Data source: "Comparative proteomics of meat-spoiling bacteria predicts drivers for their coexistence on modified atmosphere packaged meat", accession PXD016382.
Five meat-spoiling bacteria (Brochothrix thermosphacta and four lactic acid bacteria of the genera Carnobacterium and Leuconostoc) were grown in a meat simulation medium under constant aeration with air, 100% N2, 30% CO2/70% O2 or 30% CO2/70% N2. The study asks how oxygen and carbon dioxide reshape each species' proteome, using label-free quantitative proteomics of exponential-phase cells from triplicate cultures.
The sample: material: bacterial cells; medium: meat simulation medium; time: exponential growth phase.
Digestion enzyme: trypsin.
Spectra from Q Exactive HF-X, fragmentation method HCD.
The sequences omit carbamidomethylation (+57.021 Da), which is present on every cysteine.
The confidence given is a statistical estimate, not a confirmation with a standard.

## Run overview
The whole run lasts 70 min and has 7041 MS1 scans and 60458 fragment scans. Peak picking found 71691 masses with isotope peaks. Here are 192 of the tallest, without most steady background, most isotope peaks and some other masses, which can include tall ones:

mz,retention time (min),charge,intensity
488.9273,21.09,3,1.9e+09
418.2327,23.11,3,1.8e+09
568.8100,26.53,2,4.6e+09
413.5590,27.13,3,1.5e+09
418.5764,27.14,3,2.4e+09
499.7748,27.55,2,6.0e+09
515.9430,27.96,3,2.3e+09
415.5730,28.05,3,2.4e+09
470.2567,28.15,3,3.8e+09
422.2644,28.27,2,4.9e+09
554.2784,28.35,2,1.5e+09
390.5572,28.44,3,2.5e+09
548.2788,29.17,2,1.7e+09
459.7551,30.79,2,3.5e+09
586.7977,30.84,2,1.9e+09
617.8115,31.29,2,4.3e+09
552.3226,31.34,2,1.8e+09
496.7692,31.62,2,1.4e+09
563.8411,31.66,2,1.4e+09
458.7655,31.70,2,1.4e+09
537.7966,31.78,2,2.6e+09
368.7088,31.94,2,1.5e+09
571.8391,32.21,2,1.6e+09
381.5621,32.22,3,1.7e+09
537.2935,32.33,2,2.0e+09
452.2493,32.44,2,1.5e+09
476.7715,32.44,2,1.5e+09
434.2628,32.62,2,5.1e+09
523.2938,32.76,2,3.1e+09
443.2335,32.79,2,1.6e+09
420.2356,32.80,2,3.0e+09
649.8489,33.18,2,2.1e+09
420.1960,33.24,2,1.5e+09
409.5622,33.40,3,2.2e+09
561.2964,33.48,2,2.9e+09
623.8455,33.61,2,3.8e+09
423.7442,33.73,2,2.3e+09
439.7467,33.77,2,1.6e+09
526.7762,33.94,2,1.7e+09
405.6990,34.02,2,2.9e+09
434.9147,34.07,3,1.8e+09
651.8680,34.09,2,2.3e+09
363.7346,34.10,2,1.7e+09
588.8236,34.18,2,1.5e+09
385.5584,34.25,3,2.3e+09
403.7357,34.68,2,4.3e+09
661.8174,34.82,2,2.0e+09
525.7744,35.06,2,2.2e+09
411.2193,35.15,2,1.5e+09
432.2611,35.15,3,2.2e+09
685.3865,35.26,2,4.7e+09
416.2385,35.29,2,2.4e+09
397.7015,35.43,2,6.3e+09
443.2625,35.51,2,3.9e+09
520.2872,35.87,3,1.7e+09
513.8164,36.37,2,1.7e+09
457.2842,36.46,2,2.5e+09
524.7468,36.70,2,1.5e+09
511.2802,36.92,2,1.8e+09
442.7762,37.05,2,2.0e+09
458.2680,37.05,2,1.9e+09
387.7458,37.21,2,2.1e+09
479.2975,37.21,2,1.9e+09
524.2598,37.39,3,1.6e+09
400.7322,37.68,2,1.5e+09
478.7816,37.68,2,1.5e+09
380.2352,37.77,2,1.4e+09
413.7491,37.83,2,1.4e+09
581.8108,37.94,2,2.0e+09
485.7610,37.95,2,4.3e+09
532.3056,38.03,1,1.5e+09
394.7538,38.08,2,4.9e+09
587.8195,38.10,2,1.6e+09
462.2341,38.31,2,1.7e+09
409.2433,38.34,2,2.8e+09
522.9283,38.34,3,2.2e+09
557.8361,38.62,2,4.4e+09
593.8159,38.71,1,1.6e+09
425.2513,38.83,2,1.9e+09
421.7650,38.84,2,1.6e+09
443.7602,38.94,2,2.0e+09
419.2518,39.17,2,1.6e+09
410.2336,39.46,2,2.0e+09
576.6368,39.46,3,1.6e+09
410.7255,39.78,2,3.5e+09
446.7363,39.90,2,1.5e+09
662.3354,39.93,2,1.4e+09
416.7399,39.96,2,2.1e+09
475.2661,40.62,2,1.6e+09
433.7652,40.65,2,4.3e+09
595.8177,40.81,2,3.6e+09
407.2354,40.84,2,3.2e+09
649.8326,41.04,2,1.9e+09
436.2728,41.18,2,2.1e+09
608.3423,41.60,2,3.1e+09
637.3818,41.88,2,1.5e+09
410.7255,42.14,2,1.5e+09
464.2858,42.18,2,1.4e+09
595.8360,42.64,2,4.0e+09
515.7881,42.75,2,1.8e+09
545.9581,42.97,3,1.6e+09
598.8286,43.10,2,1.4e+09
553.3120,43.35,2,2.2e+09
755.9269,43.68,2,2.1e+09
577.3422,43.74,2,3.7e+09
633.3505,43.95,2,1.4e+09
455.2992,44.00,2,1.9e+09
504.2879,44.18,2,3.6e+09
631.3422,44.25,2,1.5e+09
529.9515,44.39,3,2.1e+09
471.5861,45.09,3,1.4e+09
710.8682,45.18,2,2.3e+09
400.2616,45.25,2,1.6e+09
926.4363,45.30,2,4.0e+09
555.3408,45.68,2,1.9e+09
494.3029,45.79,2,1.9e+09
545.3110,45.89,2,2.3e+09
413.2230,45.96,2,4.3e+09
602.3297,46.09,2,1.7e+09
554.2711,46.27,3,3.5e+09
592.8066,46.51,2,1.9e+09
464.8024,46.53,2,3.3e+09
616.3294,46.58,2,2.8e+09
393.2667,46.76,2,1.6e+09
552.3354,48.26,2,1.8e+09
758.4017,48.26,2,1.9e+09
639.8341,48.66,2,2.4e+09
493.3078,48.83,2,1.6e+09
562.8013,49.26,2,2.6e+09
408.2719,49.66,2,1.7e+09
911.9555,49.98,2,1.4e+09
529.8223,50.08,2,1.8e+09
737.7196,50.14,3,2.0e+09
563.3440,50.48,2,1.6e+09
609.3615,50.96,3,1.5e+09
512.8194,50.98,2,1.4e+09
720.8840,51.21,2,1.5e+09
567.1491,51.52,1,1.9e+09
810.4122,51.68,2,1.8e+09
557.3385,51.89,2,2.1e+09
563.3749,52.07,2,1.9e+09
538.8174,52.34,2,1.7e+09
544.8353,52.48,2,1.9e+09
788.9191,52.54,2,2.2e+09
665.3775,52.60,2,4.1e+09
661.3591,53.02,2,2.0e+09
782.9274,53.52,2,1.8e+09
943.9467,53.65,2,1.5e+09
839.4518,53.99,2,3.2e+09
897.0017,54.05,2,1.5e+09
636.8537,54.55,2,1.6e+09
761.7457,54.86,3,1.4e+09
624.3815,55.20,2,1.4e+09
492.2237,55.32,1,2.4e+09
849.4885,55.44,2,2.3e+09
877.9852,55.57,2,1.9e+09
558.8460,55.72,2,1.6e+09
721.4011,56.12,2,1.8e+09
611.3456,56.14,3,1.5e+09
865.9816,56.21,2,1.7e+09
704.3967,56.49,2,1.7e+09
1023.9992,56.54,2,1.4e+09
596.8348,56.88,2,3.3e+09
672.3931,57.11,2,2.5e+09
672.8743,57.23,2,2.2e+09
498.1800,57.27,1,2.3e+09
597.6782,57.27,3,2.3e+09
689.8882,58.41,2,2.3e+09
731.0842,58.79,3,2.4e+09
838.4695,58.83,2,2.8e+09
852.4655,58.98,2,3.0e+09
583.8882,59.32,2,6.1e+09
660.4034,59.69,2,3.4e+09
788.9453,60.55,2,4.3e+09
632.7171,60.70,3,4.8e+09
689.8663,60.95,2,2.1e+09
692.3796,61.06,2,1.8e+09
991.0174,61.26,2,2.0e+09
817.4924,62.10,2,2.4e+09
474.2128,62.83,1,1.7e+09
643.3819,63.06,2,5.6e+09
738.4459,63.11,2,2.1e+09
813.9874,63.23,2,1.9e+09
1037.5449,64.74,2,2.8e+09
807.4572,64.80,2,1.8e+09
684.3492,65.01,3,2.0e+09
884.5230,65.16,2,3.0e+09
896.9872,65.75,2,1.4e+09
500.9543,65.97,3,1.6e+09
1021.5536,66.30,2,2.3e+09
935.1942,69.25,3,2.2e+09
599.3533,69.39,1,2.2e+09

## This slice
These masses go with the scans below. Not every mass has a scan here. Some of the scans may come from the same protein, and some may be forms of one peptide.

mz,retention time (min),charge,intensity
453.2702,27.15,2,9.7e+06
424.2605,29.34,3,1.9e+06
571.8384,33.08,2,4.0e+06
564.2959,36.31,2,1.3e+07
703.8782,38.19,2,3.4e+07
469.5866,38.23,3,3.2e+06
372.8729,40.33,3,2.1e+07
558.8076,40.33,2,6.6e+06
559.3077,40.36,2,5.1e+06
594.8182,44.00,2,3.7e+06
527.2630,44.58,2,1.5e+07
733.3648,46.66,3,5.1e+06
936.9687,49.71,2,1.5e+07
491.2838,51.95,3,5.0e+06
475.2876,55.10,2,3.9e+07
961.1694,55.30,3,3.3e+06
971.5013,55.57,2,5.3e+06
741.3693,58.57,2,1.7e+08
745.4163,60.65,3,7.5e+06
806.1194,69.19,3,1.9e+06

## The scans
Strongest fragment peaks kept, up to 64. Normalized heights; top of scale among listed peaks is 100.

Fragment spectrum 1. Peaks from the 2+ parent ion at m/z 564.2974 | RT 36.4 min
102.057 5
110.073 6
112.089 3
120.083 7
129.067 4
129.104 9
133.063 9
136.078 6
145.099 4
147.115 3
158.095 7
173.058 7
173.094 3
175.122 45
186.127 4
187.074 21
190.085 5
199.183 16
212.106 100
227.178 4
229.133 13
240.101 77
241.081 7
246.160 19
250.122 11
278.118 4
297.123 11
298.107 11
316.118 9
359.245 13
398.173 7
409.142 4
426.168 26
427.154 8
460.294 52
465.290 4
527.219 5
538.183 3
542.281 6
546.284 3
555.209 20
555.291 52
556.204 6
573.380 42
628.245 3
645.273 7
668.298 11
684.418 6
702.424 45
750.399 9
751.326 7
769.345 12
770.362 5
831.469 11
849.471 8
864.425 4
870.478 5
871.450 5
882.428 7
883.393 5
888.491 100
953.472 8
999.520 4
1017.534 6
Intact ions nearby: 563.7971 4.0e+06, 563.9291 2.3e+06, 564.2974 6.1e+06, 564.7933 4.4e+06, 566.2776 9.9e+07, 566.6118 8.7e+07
Fragment matches:
imm. E 102.057
imm. R-NH3 112.089
y1-NH3 158.095
y1 175.122
y2-NH3 229.133
y2 246.160
y3 359.245
precursor-H2O^2 555.291
b7 769.345
b8-H2O 864.425
b8 882.428
b9 953.472
y9-NH3 999.520
Best hit: (-17.03)-QTELNEALAR (prob. 0.85)
Source protein: Protein GrpE (grpE, A0A9Q3XTT4, Leuconostoc gasicomitatum)

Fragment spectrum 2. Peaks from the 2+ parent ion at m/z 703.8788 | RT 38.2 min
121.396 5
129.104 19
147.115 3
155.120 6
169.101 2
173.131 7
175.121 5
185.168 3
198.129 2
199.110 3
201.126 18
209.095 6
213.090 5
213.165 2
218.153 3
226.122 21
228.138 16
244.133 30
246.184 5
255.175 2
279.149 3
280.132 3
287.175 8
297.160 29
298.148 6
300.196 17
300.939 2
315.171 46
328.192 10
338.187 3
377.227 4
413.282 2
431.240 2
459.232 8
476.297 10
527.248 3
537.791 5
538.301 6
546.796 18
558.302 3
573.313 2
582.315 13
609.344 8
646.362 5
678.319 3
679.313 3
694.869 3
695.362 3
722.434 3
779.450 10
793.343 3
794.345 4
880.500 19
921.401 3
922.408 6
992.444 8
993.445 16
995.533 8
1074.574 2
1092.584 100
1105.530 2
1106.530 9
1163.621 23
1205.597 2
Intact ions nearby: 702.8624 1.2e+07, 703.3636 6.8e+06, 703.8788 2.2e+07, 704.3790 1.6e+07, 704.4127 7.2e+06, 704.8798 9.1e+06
Fragment matches:
AP internal 169.101
y1 175.121
PD internal 213.090
b2-H2O 226.122
b2 244.133
a3 287.175
b3-H2O 297.160
b3 315.171
y2 338.187
b5 527.248
y10-H2O^2 537.791
y4 538.301
y10^2 546.796
y11-H2O^2 573.313
y11^2 582.315
y5 609.344
y12^2 646.362
precursor-H2O^2 694.869
precursor-NH3^2 695.362
y6 722.434
y7 779.450
y8 880.500
y9 995.533
y10-H2O 1074.574
y10 1092.584
y11 1163.621
Best hit: DKAPDTGLATVYR (prob. 0.99)
Source protein: Transcriptional regulator for iron transport and metabolism (fur, A0A1D2LIJ0)
Probably mixed in: SLVIAQDSADETR, charge 2, m/z 702.86; its peaks: b2 201.126, b3 300.196, b4 413.282, y6 678.319, y7 793.343, y8 921.401, y9 992.444, y10 1105.530

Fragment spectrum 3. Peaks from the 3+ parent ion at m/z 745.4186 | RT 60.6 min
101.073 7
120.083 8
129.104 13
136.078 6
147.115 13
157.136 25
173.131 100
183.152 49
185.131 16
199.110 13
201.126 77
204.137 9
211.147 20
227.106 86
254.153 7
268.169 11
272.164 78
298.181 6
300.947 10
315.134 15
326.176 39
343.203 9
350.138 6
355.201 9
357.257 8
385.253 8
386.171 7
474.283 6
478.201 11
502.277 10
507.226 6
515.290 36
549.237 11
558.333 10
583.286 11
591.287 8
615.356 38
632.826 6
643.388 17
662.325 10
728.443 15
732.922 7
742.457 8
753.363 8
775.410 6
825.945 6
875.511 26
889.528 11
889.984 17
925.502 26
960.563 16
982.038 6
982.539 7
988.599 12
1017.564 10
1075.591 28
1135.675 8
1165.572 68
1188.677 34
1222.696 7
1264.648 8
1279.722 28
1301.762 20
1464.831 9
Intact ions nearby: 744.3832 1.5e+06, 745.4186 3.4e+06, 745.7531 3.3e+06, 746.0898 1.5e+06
Fragment matches:
imm. F 120.083
y1-H2O 129.104
imm. Y 136.078
y1 147.115
AI-CO internal 157.136
a2 173.131
AI internal 185.131
b2 201.126
b3-H2O 254.153
b3 272.164
AGAD internal 315.134
DAY internal 350.138
a4 357.257
b4 385.253
y5 515.290
y6 643.388
y13^2 732.922
y7 742.457
y15^2 825.945
y8 889.528
y17^2 889.984
y18^2 925.502
y9 960.563
y19^2 982.038
y19^2 isotope 982.539
y20^2 1017.564
y10 1075.591
y11 1188.677
y12 1301.762
y13 1464.831
Best hit: TVAIAGADAYIIDAFVKPAAEK (prob. 0.99)
Source protein: Phosphotransacetylase (BTBSAS_100103, A0A291BVQ7)

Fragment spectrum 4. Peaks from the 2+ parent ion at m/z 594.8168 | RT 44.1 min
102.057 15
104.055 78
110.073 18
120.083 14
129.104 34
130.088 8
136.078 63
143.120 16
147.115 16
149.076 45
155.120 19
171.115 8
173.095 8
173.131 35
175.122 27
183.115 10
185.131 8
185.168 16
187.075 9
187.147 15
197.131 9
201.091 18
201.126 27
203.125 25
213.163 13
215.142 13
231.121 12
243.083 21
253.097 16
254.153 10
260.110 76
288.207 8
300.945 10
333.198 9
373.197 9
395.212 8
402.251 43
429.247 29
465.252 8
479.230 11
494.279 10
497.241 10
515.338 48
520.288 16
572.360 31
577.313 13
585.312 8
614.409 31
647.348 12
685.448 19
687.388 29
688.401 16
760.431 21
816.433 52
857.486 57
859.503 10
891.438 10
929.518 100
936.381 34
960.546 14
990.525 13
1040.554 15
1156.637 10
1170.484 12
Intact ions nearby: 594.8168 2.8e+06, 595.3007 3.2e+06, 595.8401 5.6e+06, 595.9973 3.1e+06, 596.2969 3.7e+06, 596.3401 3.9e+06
Fragment matches:
imm. E 102.057
imm. M 104.055
y1 175.122
b2-NH3 243.083
b2 260.110
y2 288.207
b3 373.197
y4 515.338
y9-H2O^2 520.288
y5 572.360
y6 687.388
y7 816.433
y8 929.518
y9-NH3 1040.554
Best hit: MQLEDGNIIR (prob. 0.99)
Source protein: Mannosyl-glycoprotein endo-beta-N-acetylglucosamidase-like domain-containing protein (CNY62_04710, A0A291C1A9)
Probably mixed in: YREEDENYAVIGLGR, charge 3, m/z 595.30; its peaks: y4 402.251, y6 614.409, y7 685.448, b7 936.381, b9 1170.484

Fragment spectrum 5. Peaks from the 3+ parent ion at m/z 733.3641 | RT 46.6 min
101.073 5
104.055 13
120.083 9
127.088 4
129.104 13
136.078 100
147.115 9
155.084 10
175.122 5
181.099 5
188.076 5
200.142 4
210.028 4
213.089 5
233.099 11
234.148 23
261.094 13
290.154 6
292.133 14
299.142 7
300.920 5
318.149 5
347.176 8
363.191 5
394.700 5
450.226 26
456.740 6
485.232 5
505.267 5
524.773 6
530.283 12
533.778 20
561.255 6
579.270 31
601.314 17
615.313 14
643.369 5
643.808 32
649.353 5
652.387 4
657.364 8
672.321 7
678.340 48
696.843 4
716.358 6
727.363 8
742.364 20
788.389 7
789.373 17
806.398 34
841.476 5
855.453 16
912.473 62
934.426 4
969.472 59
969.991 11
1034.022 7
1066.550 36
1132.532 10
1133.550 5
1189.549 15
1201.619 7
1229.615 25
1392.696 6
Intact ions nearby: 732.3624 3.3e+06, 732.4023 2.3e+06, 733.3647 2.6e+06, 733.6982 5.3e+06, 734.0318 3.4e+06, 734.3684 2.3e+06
Fragment matches:
imm. Q 101.073
imm. M 104.055
GP-CO internal 127.088
y1-H2O 129.104
imm. Y 136.078
y1 147.115
GP internal 155.084
PD internal 213.089
a2 233.099
y2 234.148
b2 261.094
YQ internal 292.133
PGY internal 318.149
y3 363.191
y7-H2O^2 394.700
y4 450.226
b8^2 456.740
y8^2 485.232
b9^2 505.267
b10-H2O^2 524.773
b4 530.283
b10^2 533.778
y5-H2O 561.255
y5 579.270
b11^2 615.313
y11^2 643.808
y12^2 672.321
y6 678.340
b12^2 696.843
precursor-H2O^3 727.363
b6 742.364
y7-H2O 788.389
y7-NH3 789.373
y7 806.398
b7 855.453
b8 912.473
y8 969.472
y18^2 1034.022
b10 1066.550
y9 1132.532
y10 1189.549
a11 1201.619
b11 1229.615
Best hit: MELRPDLGPGYYQVESESK (prob. 0.99)
Source protein: Mannosyl-glycoprotein endo-beta-N-acetylglucosamidase-like domain-containing protein (CNY62_04710, A0A291C1A9)

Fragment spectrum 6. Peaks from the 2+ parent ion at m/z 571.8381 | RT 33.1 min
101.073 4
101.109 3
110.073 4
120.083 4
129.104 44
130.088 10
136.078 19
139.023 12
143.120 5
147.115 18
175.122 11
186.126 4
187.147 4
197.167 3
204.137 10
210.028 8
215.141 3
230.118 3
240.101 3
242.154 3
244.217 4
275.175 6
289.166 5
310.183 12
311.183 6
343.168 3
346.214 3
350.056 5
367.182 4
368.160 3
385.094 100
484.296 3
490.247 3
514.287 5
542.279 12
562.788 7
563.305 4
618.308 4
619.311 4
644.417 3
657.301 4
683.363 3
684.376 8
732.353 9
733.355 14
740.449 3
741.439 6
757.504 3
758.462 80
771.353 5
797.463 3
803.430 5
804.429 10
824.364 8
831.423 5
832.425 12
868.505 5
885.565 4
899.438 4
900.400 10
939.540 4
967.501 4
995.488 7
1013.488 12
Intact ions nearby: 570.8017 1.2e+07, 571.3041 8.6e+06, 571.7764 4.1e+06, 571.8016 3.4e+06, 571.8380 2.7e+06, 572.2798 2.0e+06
Fragment matches:
imm. K 101.109
y1-H2O 129.104
y1-NH3 130.088
y1 147.115
y2-H2O 186.126
y2 204.137
y3 275.175
y4 346.214
b4 484.296
b6 684.376
b7 797.463
b8 868.505
b9 939.540
Best hit: RIVDAEIAAGK (prob. 0.90)
Source protein: Inositol 2-dehydrogenase/D-chiro-inositol 3-dehydrogenase (iolG, A0A2X0QQ73)
Probably mixed in: RDAFQNVYK, charge 2, m/z 570.80; its peaks: y2 310.183, b4 490.247, b5 618.308, b6 732.353, b7 831.423

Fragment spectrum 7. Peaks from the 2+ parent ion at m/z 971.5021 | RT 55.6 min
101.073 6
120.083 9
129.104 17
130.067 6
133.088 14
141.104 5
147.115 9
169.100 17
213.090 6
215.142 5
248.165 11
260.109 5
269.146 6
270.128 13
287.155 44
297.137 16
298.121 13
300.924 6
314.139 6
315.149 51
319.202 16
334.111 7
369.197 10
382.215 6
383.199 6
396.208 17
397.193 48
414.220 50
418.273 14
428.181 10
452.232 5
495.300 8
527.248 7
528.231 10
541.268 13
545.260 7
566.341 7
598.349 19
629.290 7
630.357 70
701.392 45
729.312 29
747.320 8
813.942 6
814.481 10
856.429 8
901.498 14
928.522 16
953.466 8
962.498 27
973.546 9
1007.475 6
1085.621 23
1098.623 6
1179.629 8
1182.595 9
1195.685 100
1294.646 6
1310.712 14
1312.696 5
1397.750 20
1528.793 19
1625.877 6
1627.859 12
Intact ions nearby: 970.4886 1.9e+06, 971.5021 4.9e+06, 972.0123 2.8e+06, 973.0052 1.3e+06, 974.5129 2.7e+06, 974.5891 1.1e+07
Fragment matches:
a1 101.073
y1-H2O 129.104
AP-CO internal 141.104
y1 147.115
AP internal 169.100
DP internal 213.090
y2 248.165
a2 287.155
b2-H2O 297.137
b2-NH3 298.121
b2 315.149
y3 319.202
MSD internal 334.111
PGLN internal 382.215
DPGL internal 383.199
b3-H2O 396.208
b3-NH3 397.193
b3 414.220
y4 418.273
PGLNI internal 495.300
b4-H2O 527.248
b4-NH3 528.231
b4 545.260
PGLNIA internal 566.341
y12^2 598.349
y6 630.357
y7 701.392
b6-H2O 729.312
b6 747.320
y8 814.481
y9 928.522
precursor-H2O^2 962.498
y11 1098.623
y12 1195.685
b12-H2O 1294.646
y13 1310.712
y14 1397.750
y15 1528.793
y16 1627.859
Best hit: QWVMSDPGLNIAPDVATK (prob. 0.99)
Source protein: Phosphotransacetylase (BTBSAS_100103, A0A291BVQ7)

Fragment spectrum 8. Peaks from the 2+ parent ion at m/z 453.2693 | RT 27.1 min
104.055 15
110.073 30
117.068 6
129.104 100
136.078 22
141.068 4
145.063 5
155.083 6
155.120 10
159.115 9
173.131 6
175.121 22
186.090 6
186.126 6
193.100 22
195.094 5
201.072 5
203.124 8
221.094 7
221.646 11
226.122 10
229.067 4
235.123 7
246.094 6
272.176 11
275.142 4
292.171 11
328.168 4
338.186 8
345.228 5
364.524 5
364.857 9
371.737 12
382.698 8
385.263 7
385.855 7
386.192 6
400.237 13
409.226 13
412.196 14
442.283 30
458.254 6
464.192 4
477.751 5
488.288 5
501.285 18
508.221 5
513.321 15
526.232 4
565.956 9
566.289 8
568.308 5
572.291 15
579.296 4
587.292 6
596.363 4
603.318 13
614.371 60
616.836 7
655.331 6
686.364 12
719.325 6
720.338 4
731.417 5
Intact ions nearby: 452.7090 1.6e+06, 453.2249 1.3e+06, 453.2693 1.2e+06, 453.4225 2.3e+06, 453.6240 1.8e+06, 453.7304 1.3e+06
Fragment matches:
imm. Y 136.078
y1 175.121
b2-NH3 275.142
b2 292.171
y6^2 371.737
y3 400.237
y4 501.285
y5-H2O 596.363
y5 614.371
b6 731.417
Best hit: YKLTPQR (prob. 0.98)
Source protein: Transcriptional regulator for iron transport and metabolism (fur, A0A1D2LIJ0)

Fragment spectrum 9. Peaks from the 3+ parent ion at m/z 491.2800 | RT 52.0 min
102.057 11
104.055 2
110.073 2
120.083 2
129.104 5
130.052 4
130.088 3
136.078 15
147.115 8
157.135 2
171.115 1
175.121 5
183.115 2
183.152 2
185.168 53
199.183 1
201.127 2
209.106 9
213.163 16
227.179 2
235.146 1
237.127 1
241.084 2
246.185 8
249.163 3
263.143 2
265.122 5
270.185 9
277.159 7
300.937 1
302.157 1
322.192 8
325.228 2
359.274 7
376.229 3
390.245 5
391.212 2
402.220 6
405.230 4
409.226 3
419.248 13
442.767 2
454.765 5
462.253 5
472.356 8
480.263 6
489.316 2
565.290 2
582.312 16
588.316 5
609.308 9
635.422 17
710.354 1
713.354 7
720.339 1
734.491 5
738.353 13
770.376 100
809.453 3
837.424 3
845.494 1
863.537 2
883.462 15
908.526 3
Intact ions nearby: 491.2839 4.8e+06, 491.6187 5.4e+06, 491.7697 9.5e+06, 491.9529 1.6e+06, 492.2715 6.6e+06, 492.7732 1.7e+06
Fragment matches:
imm. E 102.057
imm. H 110.073
y1-H2O 129.104
y1-NH3 130.088
imm. Y 136.078
y1 147.115
b2 209.106
y2 246.185
b3 322.192
y3 359.274
VYL internal 376.229
YLL internal 390.245
b4-H2O 391.212
b4 409.226
b5-H2O 462.253
y4 472.356
b5 480.263
VYLL internal 489.316
b6 609.308
y5 635.422
a7 710.354
b7-H2O 720.339
y6 734.491
b7 738.353
b8 837.424
y7 863.537
Best hit: AHLSAEEVYLLVK (prob. 0.90)
Source protein: Transcriptional regulator for iron transport and metabolism (fur, A0A1D2LIJ0)
Probably mixed in: VLGMYPFR, charge 2, m/z 491.77; its peaks: y1 175.121, b2 213.163, b3 270.185, y3 419.248, y4 582.312, y5 713.354, y6 770.376, y7 883.462

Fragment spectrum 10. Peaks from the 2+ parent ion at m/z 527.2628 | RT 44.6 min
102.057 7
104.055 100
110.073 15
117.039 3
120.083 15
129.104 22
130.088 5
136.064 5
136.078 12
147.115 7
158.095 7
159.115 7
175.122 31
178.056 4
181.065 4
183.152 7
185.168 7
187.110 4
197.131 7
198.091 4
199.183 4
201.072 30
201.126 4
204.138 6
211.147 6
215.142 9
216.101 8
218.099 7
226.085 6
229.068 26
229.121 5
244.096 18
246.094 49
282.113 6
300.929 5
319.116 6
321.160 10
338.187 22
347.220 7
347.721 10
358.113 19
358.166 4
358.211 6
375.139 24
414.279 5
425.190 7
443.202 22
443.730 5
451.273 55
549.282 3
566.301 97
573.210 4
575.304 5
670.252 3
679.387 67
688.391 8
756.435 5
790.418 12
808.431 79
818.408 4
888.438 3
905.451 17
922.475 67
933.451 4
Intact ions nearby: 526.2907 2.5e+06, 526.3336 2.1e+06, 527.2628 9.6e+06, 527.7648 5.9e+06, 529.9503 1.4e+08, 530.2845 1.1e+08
Fragment matches:
imm. E 102.057
imm. M 104.055
imm. Y 136.078
y1-NH3 158.095
y1 175.122
LD-CO internal 201.126
NE-CO internal 216.101
a2 218.099
NE-H2O internal 226.085
b2-NH3 229.068
LD internal 229.121
NE internal 244.096
b2 246.094
y2-NH3 321.160
y2 338.187
b3-NH3 358.113
ELD internal 358.166
b3 375.139
y3 451.273
y4 566.301
y5 679.387
y6-H2O 790.418
y6 808.431
y7-NH3 905.451
y7 922.475
Best hit: MNELDLYR (prob. 0.99)
Source protein: MarR family transcriptional regulator (CNY62_07660, A0A1D2LNZ8)

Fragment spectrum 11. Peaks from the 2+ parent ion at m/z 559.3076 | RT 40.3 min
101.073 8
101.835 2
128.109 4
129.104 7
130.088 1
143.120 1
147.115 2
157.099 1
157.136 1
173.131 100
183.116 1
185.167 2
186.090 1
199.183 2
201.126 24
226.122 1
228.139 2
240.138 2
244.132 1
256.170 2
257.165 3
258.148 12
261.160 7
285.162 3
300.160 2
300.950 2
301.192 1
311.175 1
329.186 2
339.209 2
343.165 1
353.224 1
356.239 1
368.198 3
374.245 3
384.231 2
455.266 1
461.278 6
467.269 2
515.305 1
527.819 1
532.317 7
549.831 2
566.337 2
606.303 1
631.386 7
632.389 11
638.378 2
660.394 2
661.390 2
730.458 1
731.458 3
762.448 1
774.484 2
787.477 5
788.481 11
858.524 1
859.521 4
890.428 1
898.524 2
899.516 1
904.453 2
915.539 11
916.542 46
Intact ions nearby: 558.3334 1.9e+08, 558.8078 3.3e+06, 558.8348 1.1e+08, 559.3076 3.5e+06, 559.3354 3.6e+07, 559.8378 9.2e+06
Fragment matches:
y1-NH3 130.088
y1 147.115
a2 199.183
y2-H2O 258.148
b3-H2O 356.239
b3 374.245
y5 606.303
y7 890.428
Best hit: LIFHGICEK with an M+1 precursor (prob. 0.35)
Source protein: Transcriptional regulator for iron transport and metabolism (fur, A0A1D2LIJ0), if the peptide is right

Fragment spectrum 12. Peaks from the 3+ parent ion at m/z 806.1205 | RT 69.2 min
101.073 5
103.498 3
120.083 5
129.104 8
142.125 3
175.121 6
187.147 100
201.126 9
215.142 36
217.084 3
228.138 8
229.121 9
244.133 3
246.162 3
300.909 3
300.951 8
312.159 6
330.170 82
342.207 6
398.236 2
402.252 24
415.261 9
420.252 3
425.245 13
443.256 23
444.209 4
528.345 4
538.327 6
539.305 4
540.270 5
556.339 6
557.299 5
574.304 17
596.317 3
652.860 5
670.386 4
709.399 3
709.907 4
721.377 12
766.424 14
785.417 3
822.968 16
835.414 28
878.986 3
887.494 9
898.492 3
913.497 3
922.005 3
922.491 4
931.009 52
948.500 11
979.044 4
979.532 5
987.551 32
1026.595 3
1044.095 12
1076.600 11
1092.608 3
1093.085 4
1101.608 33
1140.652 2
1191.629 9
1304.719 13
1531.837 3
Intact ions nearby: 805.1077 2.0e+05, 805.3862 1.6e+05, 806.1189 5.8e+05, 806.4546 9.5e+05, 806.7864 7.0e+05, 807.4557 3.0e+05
Fragment matches:
imm. F 120.083
y1 175.121
a2 187.147
LS internal 201.126
b2 215.142
SE internal 217.084
LN internal 228.138
LD internal 229.121
DK internal 244.133
y2 246.162
b3-H2O 312.159
b3 330.170
LDL internal 342.207
y4 402.252
a4 415.261
b4-H2O 425.245
b4 443.256
a5 528.345
b5-H2O 538.327
b5 556.339
y6 574.304
y11^2 596.317
y12^2 652.860
y13^2 709.399
y13^2 isotope 709.907
y7 721.377
y14^2 766.424
y15^2 822.968
y8 835.414
y16-NH3^2 878.986
y16^2 887.494
y17-H2O^2 922.005
y17-NH3^2 922.491
y17^2 931.009
y9 948.500
y18-NH3^2 979.044
y18^2 987.551
y19^2 1044.095
y10 1076.600
y20-H2O^2 1092.608
y20-NH3^2 1093.085
y20^2 1101.608
y11 1191.629
y12 1304.719
y14 1531.837
Best hit: TLDLLSELNILDKINFGDGVAR (prob. 0.99)
Source protein: Transcriptional regulator for iron transport and metabolism (fur, A0A1D2LIJ0)

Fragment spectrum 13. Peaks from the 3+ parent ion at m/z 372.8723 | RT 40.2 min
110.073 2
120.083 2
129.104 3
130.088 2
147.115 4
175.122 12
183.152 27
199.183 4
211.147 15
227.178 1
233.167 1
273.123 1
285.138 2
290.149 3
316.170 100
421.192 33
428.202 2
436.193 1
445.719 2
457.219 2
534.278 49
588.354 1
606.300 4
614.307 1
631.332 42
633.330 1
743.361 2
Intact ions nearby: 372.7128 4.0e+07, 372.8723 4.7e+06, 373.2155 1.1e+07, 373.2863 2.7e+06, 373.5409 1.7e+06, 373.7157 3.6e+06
Fragment matches:
imm. H 110.073
imm. F 120.083
y1-H2O 129.104
y1-NH3 130.088
y1 147.115
a2 199.183
b2 227.178
y3 436.193
y7^2 445.719
y5 606.300
y6 743.361
Best hit: LIFHGICEK (prob. 0.90)
Source protein: Transcriptional regulator for iron transport and metabolism (fur, A0A1D2LIJ0)

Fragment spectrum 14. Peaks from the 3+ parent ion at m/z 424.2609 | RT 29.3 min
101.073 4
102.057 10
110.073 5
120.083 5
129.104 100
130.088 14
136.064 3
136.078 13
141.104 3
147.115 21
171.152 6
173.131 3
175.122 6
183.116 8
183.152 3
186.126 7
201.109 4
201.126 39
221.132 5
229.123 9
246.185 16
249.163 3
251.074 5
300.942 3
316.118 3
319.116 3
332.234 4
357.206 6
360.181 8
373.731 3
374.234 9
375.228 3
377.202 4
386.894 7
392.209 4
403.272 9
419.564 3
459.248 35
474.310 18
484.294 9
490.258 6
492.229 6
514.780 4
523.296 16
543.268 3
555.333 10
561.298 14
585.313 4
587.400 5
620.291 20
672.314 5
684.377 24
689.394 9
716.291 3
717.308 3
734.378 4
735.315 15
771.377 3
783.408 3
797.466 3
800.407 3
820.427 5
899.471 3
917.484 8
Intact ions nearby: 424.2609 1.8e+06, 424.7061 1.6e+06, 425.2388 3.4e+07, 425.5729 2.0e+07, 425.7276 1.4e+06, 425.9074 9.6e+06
Compared with scan 6, this peptide measures about 128.10 Da heavier. Shared peaks include scan 6's b4, b6, b7 and y1. Moved by the same mass: scan 6's y2 to 332.234 (y3 here), y3 to 403.272 (y4 here), y4 to 474.310 (y5 here).
Fragment matches:
imm. E 102.057
y1-H2O 129.104
y1-NH3 130.088
y1 147.115
y3 332.234
y4 403.272
y5 474.310
b4 484.294
b5 555.333
y6 587.400
b6 684.377
b7 797.466
Best hit: RIVDAEIAAGKK (prob. 0.99)
Source protein: Inositol 2-dehydrogenase/D-chiro-inositol 3-dehydrogenase (iolG, A0A2X0QQ73)
Probably mixed in: DLKPMKADEVK, charge 3, m/z 425.24; its peaks: b2 229.123, y2 246.185, y3 375.228, y4 490.258, y5 561.298, b5 585.313, y6 689.394, y8 917.484

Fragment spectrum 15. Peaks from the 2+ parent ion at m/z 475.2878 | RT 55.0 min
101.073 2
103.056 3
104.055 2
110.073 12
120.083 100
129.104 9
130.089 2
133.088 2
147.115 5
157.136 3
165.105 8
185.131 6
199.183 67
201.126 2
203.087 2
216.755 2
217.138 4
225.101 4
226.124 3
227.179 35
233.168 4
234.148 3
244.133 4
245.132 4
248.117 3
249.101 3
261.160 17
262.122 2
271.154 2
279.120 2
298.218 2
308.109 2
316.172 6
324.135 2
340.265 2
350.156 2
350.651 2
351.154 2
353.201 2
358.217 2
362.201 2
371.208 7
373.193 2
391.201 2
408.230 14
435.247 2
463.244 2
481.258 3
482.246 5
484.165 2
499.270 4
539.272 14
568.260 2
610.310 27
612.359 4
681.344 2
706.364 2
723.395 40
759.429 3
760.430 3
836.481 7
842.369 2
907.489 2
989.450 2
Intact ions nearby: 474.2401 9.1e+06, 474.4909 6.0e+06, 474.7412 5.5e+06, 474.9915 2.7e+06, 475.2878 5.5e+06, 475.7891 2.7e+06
Fragment matches:
imm. M 104.055
imm. F 120.083
y1-H2O 129.104
y1-NH3 130.089
y1 147.115
IA-CO internal 157.136
IA internal 185.131
a2 199.183
AM internal 203.087
b2 227.179
y2-NH3 244.133
y2 261.160
FN internal 262.122
MF internal 279.120
LIA internal 298.218
IAM internal 316.172
b3 340.265
AMF internal 350.156
y6^2 362.201
y3-NH3 391.201
y3 408.230
IAMF internal 463.244
y4 539.272
y5 610.310
y6-NH3 706.364
y6 723.395
y7 836.481
Best hit: LLIAMFNK (prob. 0.99)
Source protein: MarR family transcriptional regulator (CNY62_07660, A0A1D2LNZ8)

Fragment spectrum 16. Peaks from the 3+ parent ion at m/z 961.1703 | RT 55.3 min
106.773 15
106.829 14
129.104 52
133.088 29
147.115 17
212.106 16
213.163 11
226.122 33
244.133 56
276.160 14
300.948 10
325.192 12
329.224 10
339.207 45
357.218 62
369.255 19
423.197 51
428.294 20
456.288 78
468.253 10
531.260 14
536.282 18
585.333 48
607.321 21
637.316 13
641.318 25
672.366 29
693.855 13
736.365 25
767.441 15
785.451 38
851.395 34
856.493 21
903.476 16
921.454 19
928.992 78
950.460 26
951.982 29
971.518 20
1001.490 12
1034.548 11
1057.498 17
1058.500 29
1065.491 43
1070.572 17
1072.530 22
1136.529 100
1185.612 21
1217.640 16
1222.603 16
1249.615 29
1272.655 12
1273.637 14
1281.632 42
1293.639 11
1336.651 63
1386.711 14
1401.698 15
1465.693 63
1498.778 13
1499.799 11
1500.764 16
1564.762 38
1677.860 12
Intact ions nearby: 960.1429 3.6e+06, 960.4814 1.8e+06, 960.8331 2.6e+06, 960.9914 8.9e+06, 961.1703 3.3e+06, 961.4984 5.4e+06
Fragment matches:
y1-H2O 129.104
y1 147.115
b12^2 637.316
y11^2 641.318
b13^2 693.855
y22^2 1217.640
b12 1273.637
y11 1281.632
b13 1386.711
b14 1499.799
Best hit: KYPGEIQGDADVLIVPNIESGNLM(+15.99)YK with an M+2 precursor (prob. 0.60)
Source protein: Phosphotransacetylase (BTBSAS_100103, A0A291BVQ7), if the peptide is right

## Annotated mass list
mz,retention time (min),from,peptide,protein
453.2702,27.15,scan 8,YKLTPQR,fur
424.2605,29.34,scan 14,RIVDAEIAAGKK,iolG
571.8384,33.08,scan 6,RIVDAEIAAGK,iolG
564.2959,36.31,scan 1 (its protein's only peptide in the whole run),(-17.03)-QTELNEALAR,grpE (rests on one peptide)
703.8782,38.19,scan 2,DKAPDTGLATVYR,fur
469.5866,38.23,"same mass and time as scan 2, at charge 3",DKAPDTGLATVYR,fur
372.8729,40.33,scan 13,LIFHGICEK,fur
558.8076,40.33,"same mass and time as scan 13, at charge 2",LIFHGICEK,fur
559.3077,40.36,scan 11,LIFHGICEK with an M+1 precursor (only a guess),"fur, if the peptide is right"
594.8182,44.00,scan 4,MQLEDGNIIR,Mannosyl-glycoprotein endo-beta-N-acetylglucosamidase-like domain-containing protein (A0A291C1A9)
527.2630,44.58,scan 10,MNELDLYR,MarR family transcriptional regulator (A0A1D2LNZ8)
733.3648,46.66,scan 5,MELRPDLGPGYYQVESESK,Mannosyl-glycoprotein endo-beta-N-acetylglucosamidase-like domain-containing protein (A0A291C1A9)
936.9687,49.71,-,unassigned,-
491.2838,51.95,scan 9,AHLSAEEVYLLVK,fur
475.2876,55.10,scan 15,LLIAMFNK,MarR family transcriptional regulator (A0A1D2LNZ8)
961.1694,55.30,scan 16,KYPGEIQGDADVLIVPNIESGNLM(+15.99)YK with an M+2 precursor (uncertain),"Phosphotransacetylase (A0A291BVQ7), if the peptide is right"
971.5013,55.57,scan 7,QWVMSDPGLNIAPDVATK,Phosphotransacetylase (A0A291BVQ7)
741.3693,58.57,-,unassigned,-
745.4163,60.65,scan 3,TVAIAGADAYIIDAFVKPAAEK,Phosphotransacetylase (A0A291BVQ7)
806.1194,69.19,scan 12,TLDLLSELNILDKINFGDGVAR,fur

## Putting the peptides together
- Scans 2, 8, 9, 12 and 13: 5 peptides of Transcriptional regulator for iron transport and metabolism (fur, A0A1D2LIJ0). These scans cover residues 17-23, 36-83 and 134-142 of its 147 residues. Scan 11 may belong here too.
- Scans 3 and 7: 2 peptides of Phosphotransacetylase (BTBSAS_100103, A0A291BVQ7). These scans cover residues 9-30 and 119-136 of its 282 residues. Scan 16 may belong here too.
- Scans 4 and 5: 2 peptides of Mannosyl-glycoprotein endo-beta-N-acetylglucosamidase-like domain-containing protein (CNY62_04710, A0A291C1A9). These scans cover residues 1-19 and 244-253 of its 256 residues.
- Scans 6 and 14: 2 peptides of Inositol 2-dehydrogenase/D-chiro-inositol 3-dehydrogenase (iolG, A0A2X0QQ73). These scans cover residues 108-119 of its 337 residues.
- Scans 10 and 15: 2 peptides of MarR family transcriptional regulator (CNY62_07660, A0A1D2LNZ8). These scans cover residues 1-8 and 51-58 of its 86 residues.